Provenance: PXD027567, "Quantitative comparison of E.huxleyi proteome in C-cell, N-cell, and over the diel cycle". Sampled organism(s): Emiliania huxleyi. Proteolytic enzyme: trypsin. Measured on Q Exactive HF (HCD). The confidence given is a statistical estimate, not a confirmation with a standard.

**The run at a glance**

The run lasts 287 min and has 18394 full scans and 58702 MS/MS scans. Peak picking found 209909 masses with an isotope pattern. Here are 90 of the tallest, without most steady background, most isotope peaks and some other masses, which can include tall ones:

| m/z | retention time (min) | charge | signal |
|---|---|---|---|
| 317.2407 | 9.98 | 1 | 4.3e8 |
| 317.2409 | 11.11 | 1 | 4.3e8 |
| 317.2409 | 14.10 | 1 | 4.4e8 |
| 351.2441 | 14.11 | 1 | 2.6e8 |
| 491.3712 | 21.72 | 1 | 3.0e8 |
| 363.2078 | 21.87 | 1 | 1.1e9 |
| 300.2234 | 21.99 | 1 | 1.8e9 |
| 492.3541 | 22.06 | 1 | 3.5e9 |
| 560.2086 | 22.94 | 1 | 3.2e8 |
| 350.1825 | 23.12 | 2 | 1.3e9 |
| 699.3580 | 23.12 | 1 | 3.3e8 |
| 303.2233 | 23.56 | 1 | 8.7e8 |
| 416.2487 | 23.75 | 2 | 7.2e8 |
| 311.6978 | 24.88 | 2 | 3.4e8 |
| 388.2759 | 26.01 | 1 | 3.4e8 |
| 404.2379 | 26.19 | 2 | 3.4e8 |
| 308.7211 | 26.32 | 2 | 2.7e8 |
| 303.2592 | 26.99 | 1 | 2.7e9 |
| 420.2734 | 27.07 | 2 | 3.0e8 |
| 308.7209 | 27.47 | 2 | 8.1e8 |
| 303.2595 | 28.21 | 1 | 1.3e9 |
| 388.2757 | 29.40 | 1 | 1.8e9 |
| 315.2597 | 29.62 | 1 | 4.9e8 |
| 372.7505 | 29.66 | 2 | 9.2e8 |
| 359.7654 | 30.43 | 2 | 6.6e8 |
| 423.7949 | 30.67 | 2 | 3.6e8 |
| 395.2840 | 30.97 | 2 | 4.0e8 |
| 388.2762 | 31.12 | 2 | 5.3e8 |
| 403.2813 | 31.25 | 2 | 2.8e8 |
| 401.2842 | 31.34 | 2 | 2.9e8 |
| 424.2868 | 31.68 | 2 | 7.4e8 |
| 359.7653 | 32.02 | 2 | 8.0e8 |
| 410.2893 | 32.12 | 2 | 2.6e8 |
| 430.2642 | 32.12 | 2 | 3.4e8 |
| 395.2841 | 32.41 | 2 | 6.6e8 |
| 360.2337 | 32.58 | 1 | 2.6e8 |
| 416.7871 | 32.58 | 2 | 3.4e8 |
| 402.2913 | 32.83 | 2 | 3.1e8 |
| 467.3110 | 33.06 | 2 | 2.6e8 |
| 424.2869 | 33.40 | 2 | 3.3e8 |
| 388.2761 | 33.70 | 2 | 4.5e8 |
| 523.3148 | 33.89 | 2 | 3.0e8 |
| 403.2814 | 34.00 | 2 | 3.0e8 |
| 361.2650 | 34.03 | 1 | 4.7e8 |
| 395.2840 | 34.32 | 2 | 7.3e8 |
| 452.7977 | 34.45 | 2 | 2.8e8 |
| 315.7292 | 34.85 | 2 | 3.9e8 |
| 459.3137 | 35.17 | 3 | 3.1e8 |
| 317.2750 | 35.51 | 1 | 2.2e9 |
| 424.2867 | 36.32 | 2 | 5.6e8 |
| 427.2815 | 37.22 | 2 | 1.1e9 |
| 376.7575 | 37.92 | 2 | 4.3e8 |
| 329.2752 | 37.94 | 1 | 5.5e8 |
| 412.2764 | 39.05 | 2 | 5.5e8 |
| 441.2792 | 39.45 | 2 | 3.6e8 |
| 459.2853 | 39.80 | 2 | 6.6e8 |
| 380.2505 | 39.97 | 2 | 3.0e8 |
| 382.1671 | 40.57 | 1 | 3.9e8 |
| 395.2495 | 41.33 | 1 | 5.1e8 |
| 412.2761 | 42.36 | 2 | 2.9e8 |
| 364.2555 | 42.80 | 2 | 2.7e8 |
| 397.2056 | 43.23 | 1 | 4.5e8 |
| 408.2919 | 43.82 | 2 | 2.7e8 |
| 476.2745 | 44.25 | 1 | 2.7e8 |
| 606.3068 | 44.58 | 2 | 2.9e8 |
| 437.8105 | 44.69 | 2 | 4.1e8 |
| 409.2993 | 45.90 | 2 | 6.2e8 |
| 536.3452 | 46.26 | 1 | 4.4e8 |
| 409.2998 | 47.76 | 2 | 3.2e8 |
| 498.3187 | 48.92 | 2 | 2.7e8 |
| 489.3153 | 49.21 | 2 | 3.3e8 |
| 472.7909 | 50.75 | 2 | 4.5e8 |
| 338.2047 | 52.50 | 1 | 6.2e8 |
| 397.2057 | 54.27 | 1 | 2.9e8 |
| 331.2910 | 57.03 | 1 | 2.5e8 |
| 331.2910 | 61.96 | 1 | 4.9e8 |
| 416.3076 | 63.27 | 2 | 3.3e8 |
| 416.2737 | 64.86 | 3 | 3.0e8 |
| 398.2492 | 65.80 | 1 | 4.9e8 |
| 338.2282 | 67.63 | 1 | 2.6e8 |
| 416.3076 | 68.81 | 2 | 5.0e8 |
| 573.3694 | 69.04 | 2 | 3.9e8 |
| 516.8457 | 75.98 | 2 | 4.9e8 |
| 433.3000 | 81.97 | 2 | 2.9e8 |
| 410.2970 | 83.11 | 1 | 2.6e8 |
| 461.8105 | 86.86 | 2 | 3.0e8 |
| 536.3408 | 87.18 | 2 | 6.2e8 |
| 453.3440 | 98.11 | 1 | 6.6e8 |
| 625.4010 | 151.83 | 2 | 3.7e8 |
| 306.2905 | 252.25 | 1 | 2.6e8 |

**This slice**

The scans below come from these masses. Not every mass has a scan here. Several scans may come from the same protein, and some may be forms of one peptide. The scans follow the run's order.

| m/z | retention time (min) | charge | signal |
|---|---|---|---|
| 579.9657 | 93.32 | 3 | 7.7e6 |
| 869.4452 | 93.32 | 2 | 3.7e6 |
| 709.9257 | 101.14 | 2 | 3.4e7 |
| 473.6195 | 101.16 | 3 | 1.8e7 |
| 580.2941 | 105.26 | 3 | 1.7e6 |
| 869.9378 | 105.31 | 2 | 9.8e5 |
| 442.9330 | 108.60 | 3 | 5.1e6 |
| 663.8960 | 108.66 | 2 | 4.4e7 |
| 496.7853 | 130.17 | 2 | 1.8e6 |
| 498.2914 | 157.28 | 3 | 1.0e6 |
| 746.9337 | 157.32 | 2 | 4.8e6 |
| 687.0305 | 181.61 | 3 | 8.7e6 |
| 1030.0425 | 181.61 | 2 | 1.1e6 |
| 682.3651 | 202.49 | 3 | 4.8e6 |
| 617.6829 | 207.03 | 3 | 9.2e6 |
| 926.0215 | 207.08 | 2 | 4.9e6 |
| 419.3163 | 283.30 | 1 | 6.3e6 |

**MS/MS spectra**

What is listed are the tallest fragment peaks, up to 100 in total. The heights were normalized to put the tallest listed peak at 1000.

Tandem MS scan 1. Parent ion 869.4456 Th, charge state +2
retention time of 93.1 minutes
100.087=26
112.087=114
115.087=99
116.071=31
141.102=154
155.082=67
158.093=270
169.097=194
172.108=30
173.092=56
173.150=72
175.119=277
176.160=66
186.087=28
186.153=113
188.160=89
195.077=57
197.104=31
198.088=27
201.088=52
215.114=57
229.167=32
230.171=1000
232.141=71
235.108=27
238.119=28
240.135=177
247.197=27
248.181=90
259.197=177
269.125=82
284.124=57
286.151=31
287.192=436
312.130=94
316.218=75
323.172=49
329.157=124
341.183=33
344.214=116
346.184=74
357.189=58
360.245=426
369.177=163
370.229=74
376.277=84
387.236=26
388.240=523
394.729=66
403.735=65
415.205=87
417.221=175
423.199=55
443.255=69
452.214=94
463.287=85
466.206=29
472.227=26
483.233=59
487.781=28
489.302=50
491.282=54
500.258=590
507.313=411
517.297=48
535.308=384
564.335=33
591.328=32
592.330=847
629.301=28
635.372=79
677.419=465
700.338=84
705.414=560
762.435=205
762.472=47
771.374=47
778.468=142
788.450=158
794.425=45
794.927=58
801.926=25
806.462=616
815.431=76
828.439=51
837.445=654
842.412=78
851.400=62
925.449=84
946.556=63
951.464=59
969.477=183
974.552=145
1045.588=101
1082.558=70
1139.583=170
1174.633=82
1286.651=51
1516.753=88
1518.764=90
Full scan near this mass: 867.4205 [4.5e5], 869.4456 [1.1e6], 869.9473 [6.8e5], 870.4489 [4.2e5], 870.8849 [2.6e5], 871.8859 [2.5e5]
What it could be:
  (+229.16)-GTFGLTPAAEM(+15.99)ANGR, 99%
Peak assignments:
112.087 → immonium R-NH3
141.102 → int. PA-CO
158.093 → y1-NH3
169.097 → int. PA
173.092 → int. AE-CO
175.119 → y1
186.087 → int. AN
201.088 → int. AE
215.114 → y2-NH3
230.171 → cleaved tag
232.141 → y2
240.135 → int. PAA
259.197 → a1
287.192 → b1
329.157 → y3-NH3
341.183 → int. TPAA
346.184 → y3
360.245 → a2
369.177 → int. PAAE
370.229 → b2-H2O
388.240 → b2
417.221 → y4
500.258 → y5-CH4SO
507.313 → a3
517.297 → b3-H2O
535.308 → b3
564.335 → a4
592.330 → b4
629.301 → y6-CH4SO
677.419 → a5
700.338 → y7-CH4SO
705.414 → b5
771.374 → y8-CH4SO
778.468 → a6
788.450 → b6-H2O
806.462 → b6
837.445 → p-CH4SO(2+)
946.556 → a8
969.477 → y10-CH4SO
974.552 → b8
1045.588 → b9
1082.558 → y11-CH4SO
1139.583 → y12-CH4SO
1174.633 → b10
1286.651 → y13-CH4SO

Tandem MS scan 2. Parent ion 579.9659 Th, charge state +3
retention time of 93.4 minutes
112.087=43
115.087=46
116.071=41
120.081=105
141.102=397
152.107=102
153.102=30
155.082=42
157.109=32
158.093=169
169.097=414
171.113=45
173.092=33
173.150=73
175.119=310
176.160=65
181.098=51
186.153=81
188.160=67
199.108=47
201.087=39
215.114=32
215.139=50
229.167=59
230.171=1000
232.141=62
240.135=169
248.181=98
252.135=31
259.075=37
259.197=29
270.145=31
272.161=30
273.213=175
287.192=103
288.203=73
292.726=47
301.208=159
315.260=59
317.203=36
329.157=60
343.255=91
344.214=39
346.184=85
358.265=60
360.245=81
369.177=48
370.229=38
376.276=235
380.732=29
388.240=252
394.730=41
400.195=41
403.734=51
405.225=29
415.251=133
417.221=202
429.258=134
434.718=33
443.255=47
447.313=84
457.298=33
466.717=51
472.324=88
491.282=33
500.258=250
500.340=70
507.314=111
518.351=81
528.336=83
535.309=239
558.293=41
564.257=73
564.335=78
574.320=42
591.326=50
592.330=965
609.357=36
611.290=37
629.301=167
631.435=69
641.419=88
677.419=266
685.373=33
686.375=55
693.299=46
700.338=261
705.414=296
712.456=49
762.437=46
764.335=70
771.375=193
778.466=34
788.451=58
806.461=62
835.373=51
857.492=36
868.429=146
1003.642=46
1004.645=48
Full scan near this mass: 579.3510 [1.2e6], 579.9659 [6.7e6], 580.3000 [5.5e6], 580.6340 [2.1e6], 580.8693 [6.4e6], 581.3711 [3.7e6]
The same neutral mass as scan 1, in a different charge state and at about the same time. Recurring here: scan 1's b3, b4, b5, b6, y1, y2, y3 and y4.
What it could be:
  (+229.16)-GTFGLTPAAEM(+15.99)ANGR, 99%
Peak assignments:
112.087 → immonium R-NH3
120.081 → immonium F
157.109 → y1-H2O
158.093 → y1-NH3
175.119 → y1
215.114 → y2-NH3
230.171 → cleaved tag
232.141 → y2
240.135 → int. PAA
252.135 → int. TPA-H2O
259.197 → a1
270.145 → int. TPA
272.161 → int. GLT
287.192 → b1
329.157 → y3-NH3
346.184 → y3
360.245 → a2
369.177 → int. PAAE
370.229 → b2-H2O
388.240 → b2
400.195 → y4-NH3
417.221 → y4
434.718 → y9-CH4SO(2+)
466.717 → y9(2+)
500.258 → y5-CH4SO
507.314 → a3
535.309 → b3
564.257 → y5
564.335 → a4
574.320 → b4-H2O
592.330 → b4
629.301 → y6-CH4SO
677.419 → a5
693.299 → y6
700.338 → y7-CH4SO
705.414 → b5
764.335 → y7
771.375 → y8-CH4SO
778.466 → a6
788.451 → b6-H2O
806.461 → b6
835.373 → y8
868.429 → y9-CH4SO

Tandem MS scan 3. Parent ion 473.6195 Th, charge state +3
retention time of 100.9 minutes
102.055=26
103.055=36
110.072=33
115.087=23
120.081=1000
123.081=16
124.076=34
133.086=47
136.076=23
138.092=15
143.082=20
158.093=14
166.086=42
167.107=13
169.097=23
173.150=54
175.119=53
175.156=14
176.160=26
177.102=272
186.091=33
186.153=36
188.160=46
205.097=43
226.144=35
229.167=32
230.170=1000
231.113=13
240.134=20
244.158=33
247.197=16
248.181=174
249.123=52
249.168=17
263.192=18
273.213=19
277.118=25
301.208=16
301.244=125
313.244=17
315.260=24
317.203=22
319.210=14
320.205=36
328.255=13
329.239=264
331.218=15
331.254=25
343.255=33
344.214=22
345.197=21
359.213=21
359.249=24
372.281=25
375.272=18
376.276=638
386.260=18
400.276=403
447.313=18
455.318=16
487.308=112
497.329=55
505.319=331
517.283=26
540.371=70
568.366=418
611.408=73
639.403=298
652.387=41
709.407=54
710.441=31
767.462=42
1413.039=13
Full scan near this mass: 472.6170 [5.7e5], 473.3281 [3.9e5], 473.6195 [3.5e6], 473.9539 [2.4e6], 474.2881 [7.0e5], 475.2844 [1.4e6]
What it could be:
  (+229.16)-VAPAAAGFEK(+229.16), 99%
Peak assignments:
102.055 → immonium E
115.087 → int. AA-CO
120.081 → immonium F
143.082 → int. AA
169.097 → int. AP
177.102 → int. GF-CO
205.097 → int. GF
230.170 → cleaved tag
240.134 → int. APA
244.158 → y2-H2O(2+)
249.123 → int. FE-CO
277.118 → int. FE
301.244 → a1
329.239 → b1
359.249 → y1-NH3
372.281 → a2
376.276 → y1
400.276 → b2
487.308 → y2-H2O
497.329 → b3
505.319 → y2
540.371 → a4
568.366 → b4
611.408 → a5
639.403 → b5
652.387 → y3
709.407 → y4
710.441 → b6
767.462 → b7

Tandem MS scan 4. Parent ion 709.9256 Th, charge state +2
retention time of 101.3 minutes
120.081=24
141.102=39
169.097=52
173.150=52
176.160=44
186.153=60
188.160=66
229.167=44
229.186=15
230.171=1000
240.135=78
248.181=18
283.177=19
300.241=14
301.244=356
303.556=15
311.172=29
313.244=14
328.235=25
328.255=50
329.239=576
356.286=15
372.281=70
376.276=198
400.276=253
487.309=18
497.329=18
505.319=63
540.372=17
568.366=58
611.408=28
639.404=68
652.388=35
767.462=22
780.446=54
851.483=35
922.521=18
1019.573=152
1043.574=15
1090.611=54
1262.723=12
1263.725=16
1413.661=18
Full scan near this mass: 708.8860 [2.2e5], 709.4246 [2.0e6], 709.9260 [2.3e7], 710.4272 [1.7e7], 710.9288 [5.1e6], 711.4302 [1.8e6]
The same neutral mass as scan 3, at another charge and at about the same time. The peaks in common include scan 3's b2, b3, b4, b5, b7, y1, y2 and y3.
What it could be:
  (+229.16)-VAPAAAGFEK(+229.16), 99%
Peak assignments:
120.081 → immonium F
141.102 → int. AP-CO
169.097 → int. AP
230.171 → cleaved tag
240.135 → int. APA
301.244 → a1
311.172 → int. APAA
329.239 → b1
372.281 → a2
376.276 → y1
400.276 → b2
487.309 → y2-H2O
497.329 → b3
505.319 → y2
540.372 → a4
568.366 → b4
611.408 → a5
639.404 → b5
652.388 → y3
767.462 → b7
780.446 → y5
851.483 → y6
922.521 → y7
1019.573 → y8
1043.574 → b9
1090.611 → y9

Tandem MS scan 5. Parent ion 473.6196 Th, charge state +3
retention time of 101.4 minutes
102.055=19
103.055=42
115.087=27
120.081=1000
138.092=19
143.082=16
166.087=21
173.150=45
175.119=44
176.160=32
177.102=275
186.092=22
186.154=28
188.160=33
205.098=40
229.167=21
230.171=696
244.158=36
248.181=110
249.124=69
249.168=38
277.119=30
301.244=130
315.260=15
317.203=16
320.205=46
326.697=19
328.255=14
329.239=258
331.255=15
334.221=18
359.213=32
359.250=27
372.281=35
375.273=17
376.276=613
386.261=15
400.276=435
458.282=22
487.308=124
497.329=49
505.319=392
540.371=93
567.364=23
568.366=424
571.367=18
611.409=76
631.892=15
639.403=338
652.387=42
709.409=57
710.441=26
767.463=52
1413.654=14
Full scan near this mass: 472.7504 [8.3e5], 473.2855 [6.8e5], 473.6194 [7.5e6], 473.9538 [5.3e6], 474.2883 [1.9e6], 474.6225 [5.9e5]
Same precursor as scan 3. Recurring here: scan 3's b4, b5, b6, b7, y1, y2, y3 and y4.
What it could be:
  (+229.16)-VAPAAAGFEK(+229.16), 99%
Peak assignments:
102.055 → immonium E
115.087 → int. AA-CO
120.081 → immonium F
143.082 → int. AA
177.102 → int. GF-CO
205.098 → int. GF
230.171 → cleaved tag
244.158 → y2-H2O(2+)
249.124 → int. FE-CO
277.119 → int. FE
301.244 → a1
326.697 → y3(2+)
329.239 → b1
359.250 → y1-NH3
372.281 → a2
376.276 → y1
400.276 → b2
487.308 → y2-H2O
497.329 → b3
505.319 → y2
540.371 → a4
568.366 → b4
611.409 → a5
639.403 → b5
652.387 → y3
709.409 → y4
710.441 → b6
767.463 → b7

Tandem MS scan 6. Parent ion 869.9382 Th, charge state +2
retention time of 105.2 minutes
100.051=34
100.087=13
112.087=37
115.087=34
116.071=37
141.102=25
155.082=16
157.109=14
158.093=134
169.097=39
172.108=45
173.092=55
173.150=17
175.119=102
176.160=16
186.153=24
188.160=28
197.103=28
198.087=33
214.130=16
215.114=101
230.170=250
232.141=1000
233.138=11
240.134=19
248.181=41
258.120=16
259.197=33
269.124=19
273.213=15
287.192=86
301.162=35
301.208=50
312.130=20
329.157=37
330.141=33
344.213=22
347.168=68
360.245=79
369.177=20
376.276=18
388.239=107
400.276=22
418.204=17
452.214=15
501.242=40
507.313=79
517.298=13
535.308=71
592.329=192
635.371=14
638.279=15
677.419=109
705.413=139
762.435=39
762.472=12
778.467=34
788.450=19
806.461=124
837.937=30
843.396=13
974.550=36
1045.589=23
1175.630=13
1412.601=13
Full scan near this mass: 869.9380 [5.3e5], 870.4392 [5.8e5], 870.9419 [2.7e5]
Relative to scan 1, this peptide measures about 0.99 Da heavier. Recurring here: that scan's b3, b4, b5, b6, b8, b9, y1 and y2. Moved by the same mass: that scan's y3 to 347.168, y4 to 418.204.
What it could be:
  (+229.16)-GTFGLTPAAEM(+15.99)AN(+0.98)GR, 90%
Peak assignments:
112.087 → immonium R-NH3
141.102 → int. PA-CO
157.109 → y1-H2O
158.093 → y1-NH3
169.097 → int. PA
175.119 → y1
214.130 → y2-H2O
215.114 → y2-NH3
230.170 → cleaved tag
232.141 → y2
240.134 → int. PAA
259.197 → a1
287.192 → b1
329.157 → y3-H2O
330.141 → y3-NH3
347.168 → y3
360.245 → a2
369.177 → int. PAAE
388.239 → b2
418.204 → y4
501.242 → y5-CH4SO
507.313 → a3
517.298 → b3-H2O
535.308 → b3
592.329 → b4
677.419 → a5
705.413 → b5
778.467 → a6
788.450 → b6-H2O
806.461 → b6
837.937 → p-CH4SO(2+)
974.550 → b8
1045.589 → b9

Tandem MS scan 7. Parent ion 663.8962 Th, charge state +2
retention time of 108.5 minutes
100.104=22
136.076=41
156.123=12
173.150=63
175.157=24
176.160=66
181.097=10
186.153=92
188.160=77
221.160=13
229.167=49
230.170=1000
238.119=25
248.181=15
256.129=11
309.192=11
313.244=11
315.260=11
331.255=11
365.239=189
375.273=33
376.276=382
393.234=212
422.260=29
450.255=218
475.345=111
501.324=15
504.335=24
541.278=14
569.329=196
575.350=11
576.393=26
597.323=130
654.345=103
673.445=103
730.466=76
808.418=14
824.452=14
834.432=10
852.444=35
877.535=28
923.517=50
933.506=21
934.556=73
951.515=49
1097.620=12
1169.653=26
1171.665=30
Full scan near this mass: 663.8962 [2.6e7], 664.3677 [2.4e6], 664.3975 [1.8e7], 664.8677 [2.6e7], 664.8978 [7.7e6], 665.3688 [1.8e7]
What it could be:
  (+229.16)-YGFGPTVK(+229.16), 99%
Peak assignments:
136.076 → immonium Y
230.170 → cleaved tag
238.119 → int. GPT-H2O
256.129 → int. GPT
365.239 → a1
376.276 → y1
393.234 → b1
422.260 → a2
450.255 → b2
475.345 → y2
569.329 → a3
576.393 → y3
597.323 → b3
654.345 → b4
673.445 → y4
730.466 → y5
824.452 → a6
834.432 → b6-H2O
852.444 → b6
877.535 → y6
923.517 → a7
933.506 → b7-H2O
934.556 → y7
951.515 → b7

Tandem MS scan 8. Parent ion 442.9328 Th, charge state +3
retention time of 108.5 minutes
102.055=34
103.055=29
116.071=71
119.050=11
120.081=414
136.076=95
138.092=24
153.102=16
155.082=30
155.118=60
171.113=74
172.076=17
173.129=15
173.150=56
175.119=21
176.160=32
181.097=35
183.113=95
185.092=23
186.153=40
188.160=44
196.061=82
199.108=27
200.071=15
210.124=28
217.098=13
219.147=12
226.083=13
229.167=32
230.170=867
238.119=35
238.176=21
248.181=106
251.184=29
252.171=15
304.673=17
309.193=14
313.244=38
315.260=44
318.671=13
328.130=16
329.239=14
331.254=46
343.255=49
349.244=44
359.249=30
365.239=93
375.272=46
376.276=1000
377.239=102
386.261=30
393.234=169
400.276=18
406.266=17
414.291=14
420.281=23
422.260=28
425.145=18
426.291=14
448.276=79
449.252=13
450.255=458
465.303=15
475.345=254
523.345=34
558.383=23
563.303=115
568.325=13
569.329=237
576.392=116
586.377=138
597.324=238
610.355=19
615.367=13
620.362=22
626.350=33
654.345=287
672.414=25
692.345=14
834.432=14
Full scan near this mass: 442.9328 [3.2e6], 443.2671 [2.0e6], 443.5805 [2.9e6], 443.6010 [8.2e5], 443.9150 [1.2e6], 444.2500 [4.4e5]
The same neutral mass as scan 7, at another charge and at about the same time. Shared peaks include scan 7's b1, b2, b3, b4, y1, y2 and y3.
What it could be:
  (+229.16)-YGFGPTVK(+229.16), 99%
Peak assignments:
120.081 → immonium F
136.076 → immonium Y
155.082 → int. GP
171.113 → int. PT-CO
181.097 → int. PT-H2O
199.108 → int. PT
230.170 → cleaved tag
238.176 → y2(2+)
359.249 → y1-NH3
365.239 → a1
376.276 → y1
393.234 → b1
422.260 → a2
450.255 → b2
475.345 → y2
558.383 → y3-H2O
569.329 → a3
576.392 → y3
597.324 → b3
626.350 → a4
654.345 → b4
834.432 → b6-H2O

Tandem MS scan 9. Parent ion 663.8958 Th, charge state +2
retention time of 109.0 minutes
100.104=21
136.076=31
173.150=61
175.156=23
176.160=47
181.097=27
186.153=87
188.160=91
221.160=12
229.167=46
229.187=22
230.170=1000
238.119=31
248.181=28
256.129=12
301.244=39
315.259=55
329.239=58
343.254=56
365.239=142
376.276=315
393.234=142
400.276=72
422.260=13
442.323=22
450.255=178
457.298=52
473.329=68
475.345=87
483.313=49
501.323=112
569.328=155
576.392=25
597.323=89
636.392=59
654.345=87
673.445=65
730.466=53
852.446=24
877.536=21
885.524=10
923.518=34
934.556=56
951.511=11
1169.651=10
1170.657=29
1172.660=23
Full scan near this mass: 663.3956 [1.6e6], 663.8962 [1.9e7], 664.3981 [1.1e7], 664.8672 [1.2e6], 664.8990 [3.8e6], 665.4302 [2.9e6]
The same neutral mass as scan 8, in a different charge state and at about the same time. Shared peaks include scan 8's b1, b2, b3, b4, y1, y2 and y3.
What it could be:
  (+229.16)-YGFGPTVK(+229.16), 99%
Peak assignments:
136.076 → immonium Y
230.170 → cleaved tag
238.119 → int. GPT-H2O
256.129 → int. GPT
365.239 → a1
376.276 → y1
393.234 → b1
422.260 → a2
450.255 → b2
475.345 → y2
569.328 → a3
576.392 → y3
597.323 → b3
654.345 → b4
673.445 → y4
730.466 → y5
852.446 → b6
877.536 → y6
923.518 → a7
934.556 → y7
951.511 → b7

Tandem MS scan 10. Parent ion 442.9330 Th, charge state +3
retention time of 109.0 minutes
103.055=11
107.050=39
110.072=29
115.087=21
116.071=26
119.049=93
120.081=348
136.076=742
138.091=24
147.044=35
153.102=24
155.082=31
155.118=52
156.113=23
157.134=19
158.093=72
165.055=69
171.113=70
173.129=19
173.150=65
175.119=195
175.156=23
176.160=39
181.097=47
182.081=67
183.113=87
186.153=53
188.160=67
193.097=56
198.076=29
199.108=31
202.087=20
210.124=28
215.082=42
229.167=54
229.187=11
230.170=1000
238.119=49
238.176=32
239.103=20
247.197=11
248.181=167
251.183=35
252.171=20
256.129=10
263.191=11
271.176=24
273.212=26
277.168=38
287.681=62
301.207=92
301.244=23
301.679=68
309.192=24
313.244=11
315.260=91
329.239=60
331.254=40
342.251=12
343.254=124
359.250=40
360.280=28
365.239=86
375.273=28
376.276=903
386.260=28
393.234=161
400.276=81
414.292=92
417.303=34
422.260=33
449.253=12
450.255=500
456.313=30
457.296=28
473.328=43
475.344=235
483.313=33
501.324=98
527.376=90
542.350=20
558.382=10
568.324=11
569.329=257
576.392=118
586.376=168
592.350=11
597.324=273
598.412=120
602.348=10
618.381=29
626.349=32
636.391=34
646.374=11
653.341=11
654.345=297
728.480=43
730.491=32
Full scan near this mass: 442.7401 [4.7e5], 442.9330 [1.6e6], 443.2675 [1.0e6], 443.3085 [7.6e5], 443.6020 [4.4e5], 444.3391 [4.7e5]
The same neutral mass as scan 9, in a different charge state and at about the same time. Recurring here: that scan's b1, b2, b3, b4, y1, y2 and y3.
What it could be:
  (+229.16)-YGFGPTVK(+229.16), 99%
Peak assignments:
120.081 → immonium F
136.076 → immonium Y
155.082 → int. GP
171.113 → int. PT-CO
181.097 → int. PT-H2O
199.108 → int. PT
230.170 → cleaved tag
238.119 → int. GPT-H2O
238.176 → y2(2+)
256.129 → int. GPT
359.250 → y1-NH3
365.239 → a1
376.276 → y1
393.234 → b1
422.260 → a2
450.255 → b2
475.344 → y2
558.382 → y3-H2O
569.329 → a3
576.392 → y3
597.324 → b3
626.349 → a4
654.345 → b4

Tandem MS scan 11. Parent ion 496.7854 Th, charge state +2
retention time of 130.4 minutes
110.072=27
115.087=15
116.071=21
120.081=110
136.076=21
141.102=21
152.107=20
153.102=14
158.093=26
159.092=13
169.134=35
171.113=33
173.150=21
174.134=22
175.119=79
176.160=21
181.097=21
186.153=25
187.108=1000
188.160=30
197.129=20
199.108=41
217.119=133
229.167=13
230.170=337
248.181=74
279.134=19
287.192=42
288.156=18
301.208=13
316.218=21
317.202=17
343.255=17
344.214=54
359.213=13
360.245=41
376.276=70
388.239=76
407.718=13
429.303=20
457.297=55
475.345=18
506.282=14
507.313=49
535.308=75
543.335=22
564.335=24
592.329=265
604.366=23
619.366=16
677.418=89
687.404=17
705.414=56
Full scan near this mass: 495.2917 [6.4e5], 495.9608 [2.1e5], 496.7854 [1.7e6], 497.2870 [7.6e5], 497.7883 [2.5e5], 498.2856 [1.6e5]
Compared with scan 2, this peptide measures about 745.32 Da lighter. Recurring here: that scan's b1, b2, b3, b4 and b5.
What it could be:
  (+229.16)-GTFGLTPA, 98%
Peak assignments:
120.081 → immonium F
171.113 → int. GL
181.097 → int. TP-H2O
187.108 → y2
199.108 → int. TP
230.170 → cleaved tag
287.192 → b1
288.156 → y3
360.245 → a2
388.239 → b2
507.313 → a3
535.308 → b3
564.335 → a4
592.329 → b4
677.418 → a5
687.404 → b5-H2O
705.414 → b5

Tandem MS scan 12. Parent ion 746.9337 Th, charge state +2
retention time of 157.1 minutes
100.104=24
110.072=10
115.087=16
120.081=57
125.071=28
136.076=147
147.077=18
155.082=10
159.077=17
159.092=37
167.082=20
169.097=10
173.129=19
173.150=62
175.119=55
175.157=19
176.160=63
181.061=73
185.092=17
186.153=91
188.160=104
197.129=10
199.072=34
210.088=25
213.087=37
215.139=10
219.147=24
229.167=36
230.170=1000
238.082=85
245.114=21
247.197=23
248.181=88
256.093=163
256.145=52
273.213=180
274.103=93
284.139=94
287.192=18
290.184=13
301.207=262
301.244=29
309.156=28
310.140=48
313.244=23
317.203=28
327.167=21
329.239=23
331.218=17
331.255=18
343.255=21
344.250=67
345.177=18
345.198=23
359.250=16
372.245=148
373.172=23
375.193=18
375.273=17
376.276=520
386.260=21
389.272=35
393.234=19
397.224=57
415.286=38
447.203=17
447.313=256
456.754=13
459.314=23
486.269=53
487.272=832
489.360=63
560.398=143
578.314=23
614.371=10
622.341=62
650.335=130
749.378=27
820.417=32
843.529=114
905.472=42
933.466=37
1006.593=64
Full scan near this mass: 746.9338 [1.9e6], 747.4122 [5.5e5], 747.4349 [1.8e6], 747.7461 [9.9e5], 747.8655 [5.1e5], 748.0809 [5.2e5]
What it could be:
  (+229.16)-AADYPWLAK(+229.16), 99%
Peak assignments:
136.076 → immonium Y
159.092 → immonium W
230.170 → cleaved tag
256.145 → int. PW-CO
273.213 → a1
284.139 → int. PW
301.207 → b1
344.250 → a2
359.250 → y1-NH3
372.245 → b2
376.276 → y1
397.224 → int. PWL
447.203 → int. YPW
447.313 → y2
487.272 → b3
560.398 → y3
622.341 → a4
650.335 → b4
843.529 → y5
905.472 → a6
933.466 → b6
1006.593 → y6

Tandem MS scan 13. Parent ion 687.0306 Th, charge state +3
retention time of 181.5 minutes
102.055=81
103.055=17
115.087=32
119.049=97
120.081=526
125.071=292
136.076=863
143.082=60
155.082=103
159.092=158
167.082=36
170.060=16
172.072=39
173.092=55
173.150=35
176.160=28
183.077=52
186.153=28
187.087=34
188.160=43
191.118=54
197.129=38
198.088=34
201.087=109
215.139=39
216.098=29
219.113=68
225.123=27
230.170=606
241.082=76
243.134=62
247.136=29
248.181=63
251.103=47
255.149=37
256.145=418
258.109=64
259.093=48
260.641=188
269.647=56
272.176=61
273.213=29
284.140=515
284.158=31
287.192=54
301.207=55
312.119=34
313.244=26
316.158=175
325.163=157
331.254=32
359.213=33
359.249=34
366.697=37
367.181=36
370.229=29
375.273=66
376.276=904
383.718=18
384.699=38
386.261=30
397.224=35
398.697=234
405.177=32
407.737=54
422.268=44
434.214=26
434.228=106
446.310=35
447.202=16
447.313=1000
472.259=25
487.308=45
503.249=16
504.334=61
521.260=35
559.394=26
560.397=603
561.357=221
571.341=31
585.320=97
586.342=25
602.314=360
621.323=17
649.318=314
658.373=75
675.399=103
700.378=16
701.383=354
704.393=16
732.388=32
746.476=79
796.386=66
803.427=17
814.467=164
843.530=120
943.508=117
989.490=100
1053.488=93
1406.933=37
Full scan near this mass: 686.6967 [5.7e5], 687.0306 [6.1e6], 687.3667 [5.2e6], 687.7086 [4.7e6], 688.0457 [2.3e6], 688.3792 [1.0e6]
Relative to scan 12, this peptide measures about 566.22 Da heavier. Recurring here: scan 12's y1, y2, y3 and y5. Moved by the same mass: that scan's b3 to 1053.488 (b8 here).
What it could be:
  (+229.16)-GM(+15.99)SQFAADYPWLAK(+229.16), 99%
Peak assignments:
115.087 → int. AA-CO
120.081 → immonium F
136.076 → immonium Y
143.082 → int. AA
159.092 → immonium W
191.118 → int. FA-CO
198.088 → int. SQ-H2O
216.098 → int. SQ
219.113 → int. FA
230.170 → cleaved tag
256.145 → int. PW-CO
258.109 → int. AAD
284.140 → int. PW
287.192 → b1
359.249 → y1-NH3
370.229 → b2-CH4SO
376.276 → y1
397.224 → int. PWL
405.177 → int. FAAD
422.268 → y5(2+)
434.228 → b2
447.202 → int. YPW
447.313 → y2
503.249 → b3-H2O
521.260 → b3
560.397 → y3
585.320 → b4-CH4SO
621.323 → a4
649.318 → b4
732.388 → b5-CH4SO
746.476 → y4
796.386 → b5
803.427 → b6-CH4SO
843.530 → y5
989.490 → b8-CH4SO
1053.488 → b8
Apparently also in the isolation window: (+229.16)-AWDVIEAEELNGQK(+229.16), 3+, precursor 687.38. Ions: y2 504.334, y3 561.357, b3 602.314, y4 675.399, b4 701.383, b5 814.467, b6 943.508

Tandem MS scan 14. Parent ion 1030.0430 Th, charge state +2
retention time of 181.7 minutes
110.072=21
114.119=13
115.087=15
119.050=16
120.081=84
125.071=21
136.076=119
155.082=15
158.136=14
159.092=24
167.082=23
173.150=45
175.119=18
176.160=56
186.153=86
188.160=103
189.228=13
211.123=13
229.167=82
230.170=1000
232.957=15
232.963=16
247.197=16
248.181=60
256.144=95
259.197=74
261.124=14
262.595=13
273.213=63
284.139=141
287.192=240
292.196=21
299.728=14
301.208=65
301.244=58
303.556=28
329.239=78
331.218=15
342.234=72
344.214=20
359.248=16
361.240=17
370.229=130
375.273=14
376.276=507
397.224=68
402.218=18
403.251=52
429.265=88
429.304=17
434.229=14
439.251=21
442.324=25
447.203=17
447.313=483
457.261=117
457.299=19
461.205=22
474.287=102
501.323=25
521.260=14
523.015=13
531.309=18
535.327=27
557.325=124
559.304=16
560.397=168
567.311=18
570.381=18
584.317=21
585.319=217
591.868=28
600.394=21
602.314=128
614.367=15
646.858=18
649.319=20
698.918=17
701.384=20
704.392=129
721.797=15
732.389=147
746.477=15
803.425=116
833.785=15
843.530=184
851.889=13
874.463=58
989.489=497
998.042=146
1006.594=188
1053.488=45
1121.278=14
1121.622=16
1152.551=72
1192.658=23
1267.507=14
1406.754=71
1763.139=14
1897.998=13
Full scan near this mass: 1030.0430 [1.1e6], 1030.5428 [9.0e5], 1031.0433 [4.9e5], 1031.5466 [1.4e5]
The same neutral mass as scan 13, in a different charge state and at about the same time. Shared peaks include that scan's b3, b4, b8, y1, y2, y3, y4 and y5.
What it could be:
  (+229.16)-GM(+15.99)SQFAADYPWLAK(+229.16), 99%
Peak assignments:
120.081 → immonium F
136.076 → immonium Y
159.092 → immonium W
230.170 → cleaved tag
259.197 → a1
287.192 → b1
359.248 → y1-NH3
370.229 → b2-CH4SO
376.276 → y1
397.224 → int. PWL
429.304 → y2-H2O
434.229 → b2
447.203 → int. YPW
447.313 → y2
457.261 → b3-CH4SO
521.260 → b3
560.397 → y3
585.319 → b4-CH4SO
649.319 → b4
732.389 → b5-CH4SO
746.477 → y4
803.425 → b6-CH4SO
843.530 → y5
874.463 → b7-CH4SO
989.489 → b8-CH4SO
998.042 → p-CH4SO(2+)
1006.594 → y6
1053.488 → b8
1121.622 → y7
1152.551 → b9-CH4SO
1192.658 → y8

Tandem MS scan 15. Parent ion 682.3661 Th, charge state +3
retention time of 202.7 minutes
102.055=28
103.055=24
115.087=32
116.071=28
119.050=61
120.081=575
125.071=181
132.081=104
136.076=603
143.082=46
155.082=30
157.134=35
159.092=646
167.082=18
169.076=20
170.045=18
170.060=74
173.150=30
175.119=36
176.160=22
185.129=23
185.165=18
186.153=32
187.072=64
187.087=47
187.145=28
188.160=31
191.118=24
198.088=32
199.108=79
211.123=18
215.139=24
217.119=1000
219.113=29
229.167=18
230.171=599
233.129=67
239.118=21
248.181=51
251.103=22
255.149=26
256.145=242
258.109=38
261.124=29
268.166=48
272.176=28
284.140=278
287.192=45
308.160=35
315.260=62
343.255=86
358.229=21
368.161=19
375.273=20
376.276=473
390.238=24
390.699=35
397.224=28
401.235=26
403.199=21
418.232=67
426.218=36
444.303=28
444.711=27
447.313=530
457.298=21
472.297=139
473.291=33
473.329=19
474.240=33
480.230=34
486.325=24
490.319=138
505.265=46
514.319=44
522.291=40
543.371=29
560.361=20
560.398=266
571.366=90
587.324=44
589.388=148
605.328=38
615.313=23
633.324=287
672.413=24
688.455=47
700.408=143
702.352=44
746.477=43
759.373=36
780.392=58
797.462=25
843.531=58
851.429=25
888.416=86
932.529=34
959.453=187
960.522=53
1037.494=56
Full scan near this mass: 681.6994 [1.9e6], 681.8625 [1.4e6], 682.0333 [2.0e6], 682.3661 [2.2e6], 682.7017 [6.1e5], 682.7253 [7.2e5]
What it could be:
  (+229.16)-GMSQFAADYPWLAK(+229.16) via the M+2 peak, 99%
Peak assignments:
115.087 → int. AA-CO
120.081 → immonium F
136.076 → immonium Y
143.082 → int. AA
157.134 → int. LA-CO
159.092 → immonium W
185.129 → int. LA
187.072 → int. AD
191.118 → int. FA-CO
219.113 → int. FA
230.171 → cleaved tag
233.129 → int. YP-CO
256.145 → int. PW-CO
258.109 → int. AAD
261.124 → int. YP
284.140 → int. PW
287.192 → b1
376.276 → y1
390.238 → a2
397.224 → int. PWL
418.232 → b2
447.313 → y2
505.265 → b3
543.371 → y3-NH3
560.398 → y3
605.328 → a4
615.313 → b4-H2O
633.324 → b4
746.477 → y4
780.392 → b5
843.531 → y5
851.429 → b6
1037.494 → b8

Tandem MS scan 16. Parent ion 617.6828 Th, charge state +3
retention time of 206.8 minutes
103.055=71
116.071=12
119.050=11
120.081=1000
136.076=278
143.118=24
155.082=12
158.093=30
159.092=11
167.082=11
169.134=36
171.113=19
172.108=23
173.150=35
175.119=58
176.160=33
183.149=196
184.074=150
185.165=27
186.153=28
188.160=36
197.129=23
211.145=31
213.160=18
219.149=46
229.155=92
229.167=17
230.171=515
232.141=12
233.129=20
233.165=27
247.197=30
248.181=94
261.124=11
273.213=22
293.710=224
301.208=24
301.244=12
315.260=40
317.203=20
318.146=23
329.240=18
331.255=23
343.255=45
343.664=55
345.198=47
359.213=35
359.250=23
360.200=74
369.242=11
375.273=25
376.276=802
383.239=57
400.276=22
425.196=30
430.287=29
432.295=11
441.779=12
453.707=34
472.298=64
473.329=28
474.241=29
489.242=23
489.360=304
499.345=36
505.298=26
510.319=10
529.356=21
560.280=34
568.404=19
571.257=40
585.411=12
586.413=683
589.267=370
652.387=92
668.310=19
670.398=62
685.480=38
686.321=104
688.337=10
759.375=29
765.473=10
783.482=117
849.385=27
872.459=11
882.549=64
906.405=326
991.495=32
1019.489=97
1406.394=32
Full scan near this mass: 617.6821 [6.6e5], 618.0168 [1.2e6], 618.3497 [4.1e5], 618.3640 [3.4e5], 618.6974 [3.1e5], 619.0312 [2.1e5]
What it could be:
  (+229.16)-DEDPYGLFVPLK(+229.16), 99%
Peak assignments:
120.081 → immonium F
136.076 → immonium Y
143.118 → int. GL-CO
169.134 → int. VP-CO
171.113 → int. GL
183.149 → int. PL-CO
197.129 → int. VP
211.145 → int. PL
230.171 → cleaved tag
233.129 → int. PY-CO
261.124 → int. PY
293.710 → y3(2+)
317.203 → a1
318.146 → int. PYG
345.198 → b1
359.250 → y1-NH3
376.276 → y1
474.241 → b2
489.360 → y2
568.404 → y3-H2O
571.257 → b3-H2O
586.413 → y3
589.267 → b3
668.310 → b4-H2O
685.480 → y4
686.321 → b4
849.385 → b5
906.405 → b6
991.495 → a7
1019.489 → b7

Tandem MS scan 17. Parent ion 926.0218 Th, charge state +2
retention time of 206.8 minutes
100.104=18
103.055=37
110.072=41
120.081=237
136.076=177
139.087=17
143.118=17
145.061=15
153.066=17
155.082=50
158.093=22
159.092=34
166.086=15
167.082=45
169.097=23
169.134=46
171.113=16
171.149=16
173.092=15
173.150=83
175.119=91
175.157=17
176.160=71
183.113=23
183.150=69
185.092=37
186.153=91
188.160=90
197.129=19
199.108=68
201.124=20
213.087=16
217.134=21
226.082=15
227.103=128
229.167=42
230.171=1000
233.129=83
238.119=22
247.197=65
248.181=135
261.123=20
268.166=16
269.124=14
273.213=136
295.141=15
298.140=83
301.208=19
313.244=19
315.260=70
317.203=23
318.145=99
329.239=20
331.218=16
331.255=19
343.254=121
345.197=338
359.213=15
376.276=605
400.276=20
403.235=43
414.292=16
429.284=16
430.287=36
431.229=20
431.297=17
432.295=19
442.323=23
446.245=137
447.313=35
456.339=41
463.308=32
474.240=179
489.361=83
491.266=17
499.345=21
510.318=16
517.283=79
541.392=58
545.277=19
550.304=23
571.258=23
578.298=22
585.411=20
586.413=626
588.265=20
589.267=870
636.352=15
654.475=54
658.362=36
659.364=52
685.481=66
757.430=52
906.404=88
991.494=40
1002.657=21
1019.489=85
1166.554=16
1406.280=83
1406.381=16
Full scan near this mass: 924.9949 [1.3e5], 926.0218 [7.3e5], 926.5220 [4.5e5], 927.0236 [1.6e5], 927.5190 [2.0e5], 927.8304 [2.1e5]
The same neutral mass as scan 16, in a different charge state and at about the same time. Recurring here: that scan's b2, b3, b6, b7, y1, y2, y3 and y4.
What it could be:
  (+229.16)-DEDPYGLFVPLK(+229.16), 99%
Peak assignments:
120.081 → immonium F
136.076 → immonium Y
143.118 → int. GL-CO
169.134 → int. VP-CO
171.113 → int. GL
185.092 → int. DP-CO
197.129 → int. VP
213.087 → int. DP
230.171 → cleaved tag
233.129 → int. PY-CO
261.123 → int. PY
317.203 → a1
318.145 → int. PYG
345.197 → b1
376.276 → y1
431.229 → int. PYGL
446.245 → a2
474.240 → b2
489.361 → y2
571.258 → b3-H2O
578.298 → int. PYGLF
586.413 → y3
589.267 → b3
685.481 → y4
906.404 → b6
991.494 → a7
1002.657 → y7
1019.489 → b7
1166.554 → b8

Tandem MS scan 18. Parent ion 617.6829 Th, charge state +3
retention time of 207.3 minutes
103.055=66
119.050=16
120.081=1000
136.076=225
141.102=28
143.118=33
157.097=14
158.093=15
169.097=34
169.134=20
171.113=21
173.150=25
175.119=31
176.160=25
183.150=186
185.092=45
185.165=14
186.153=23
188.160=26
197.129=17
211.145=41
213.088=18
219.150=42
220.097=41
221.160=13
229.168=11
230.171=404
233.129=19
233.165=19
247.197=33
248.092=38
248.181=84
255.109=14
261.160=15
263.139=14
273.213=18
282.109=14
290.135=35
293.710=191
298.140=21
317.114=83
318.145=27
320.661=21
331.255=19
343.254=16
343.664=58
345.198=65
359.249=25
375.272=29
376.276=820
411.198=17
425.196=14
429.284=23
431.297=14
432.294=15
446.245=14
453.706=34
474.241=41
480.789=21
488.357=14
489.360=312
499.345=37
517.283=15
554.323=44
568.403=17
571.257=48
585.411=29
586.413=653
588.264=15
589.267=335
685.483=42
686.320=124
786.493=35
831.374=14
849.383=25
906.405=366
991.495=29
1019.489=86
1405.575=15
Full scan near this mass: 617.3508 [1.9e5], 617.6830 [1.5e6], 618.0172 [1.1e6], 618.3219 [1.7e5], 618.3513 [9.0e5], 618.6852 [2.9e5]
Same precursor as scan 16. Shared peaks include that scan's b5, b6, b7, y1, y2, y3, y3(2+) and y4.
What it could be:
  (+229.16)-DEDPYGLFVPLK(+229.16), 99%
Peak assignments:
120.081 → immonium F
136.076 → immonium Y
143.118 → int. GL-CO
169.134 → int. VP-CO
171.113 → int. GL
183.150 → int. PL-CO
185.092 → int. DP-CO
197.129 → int. VP
211.145 → int. PL
213.088 → int. DP
230.171 → cleaved tag
233.165 → int. LF-CO
261.160 → int. LF
293.710 → y3(2+)
318.145 → int. PYG
345.198 → b1
359.249 → y1-NH3
376.276 → y1
446.245 → a2
474.241 → b2
489.360 → y2
568.403 → y3-H2O
571.257 → b3-H2O
586.413 → y3
589.267 → b3
685.483 → y4
686.320 → b4
831.374 → b5-H2O
849.383 → b5
906.405 → b6
991.495 → a7
1019.489 → b7

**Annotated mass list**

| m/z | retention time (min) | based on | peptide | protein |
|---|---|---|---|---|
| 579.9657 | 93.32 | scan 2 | (+229.16)-GTFGLTPAAEM(+15.99)ANGR | Uncharacterized protein (R1F3K2) |
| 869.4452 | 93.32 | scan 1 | (+229.16)-GTFGLTPAAEM(+15.99)ANGR | Uncharacterized protein (R1F3K2) |
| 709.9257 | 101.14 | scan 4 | (+229.16)-VAPAAAGFEK(+229.16) | Uncharacterized protein (R1F3K2) |
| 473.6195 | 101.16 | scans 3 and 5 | (+229.16)-VAPAAAGFEK(+229.16) | Uncharacterized protein (R1F3K2) |
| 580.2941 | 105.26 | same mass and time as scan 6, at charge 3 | (+229.16)-GTFGLTPAAEM(+15.99)AN(+0.98)GR | Uncharacterized protein (R1F3K2) |
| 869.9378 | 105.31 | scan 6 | (+229.16)-GTFGLTPAAEM(+15.99)AN(+0.98)GR | Uncharacterized protein (R1F3K2) |
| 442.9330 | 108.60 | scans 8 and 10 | (+229.16)-YGFGPTVK(+229.16) | Uncharacterized protein (R1F3K2) |
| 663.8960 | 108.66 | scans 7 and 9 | (+229.16)-YGFGPTVK(+229.16) | Uncharacterized protein (R1F3K2) |
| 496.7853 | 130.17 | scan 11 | (+229.16)-GTFGLTPA | Uncharacterized protein (R1F3K2) |
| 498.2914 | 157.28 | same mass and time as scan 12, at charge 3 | (+229.16)-AADYPWLAK(+229.16) | Uncharacterized protein (R1F3K2) |
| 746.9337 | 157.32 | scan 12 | (+229.16)-AADYPWLAK(+229.16) | Uncharacterized protein (R1F3K2) |
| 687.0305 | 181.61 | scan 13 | (+229.16)-GM(+15.99)SQFAADYPWLAK(+229.16) | Uncharacterized protein (R1F3K2) |
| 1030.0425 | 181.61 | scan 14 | (+229.16)-GM(+15.99)SQFAADYPWLAK(+229.16) | Uncharacterized protein (R1F3K2) |
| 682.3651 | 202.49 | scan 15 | (+229.16)-GMSQFAADYPWLAK(+229.16) via the M+2 peak | Uncharacterized protein (R1F3K2) |
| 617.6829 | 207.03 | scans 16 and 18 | (+229.16)-DEDPYGLFVPLK(+229.16) | Uncharacterized protein (R1F3K2) |
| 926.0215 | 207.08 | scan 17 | (+229.16)-DEDPYGLFVPLK(+229.16) | Uncharacterized protein (R1F3K2) |
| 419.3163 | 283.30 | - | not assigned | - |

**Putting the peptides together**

- Scans 1, 2, 3, 4, 5, 6, 7, 8, 9, 10, 11, 12, 13, 14, 15, 16, 17 and 18: 7 peptides of Uncharacterized protein (EMIHUDRAFT_463191, R1F3K2). These scans cover residues 32-63 and 155-181 of its 303 residues.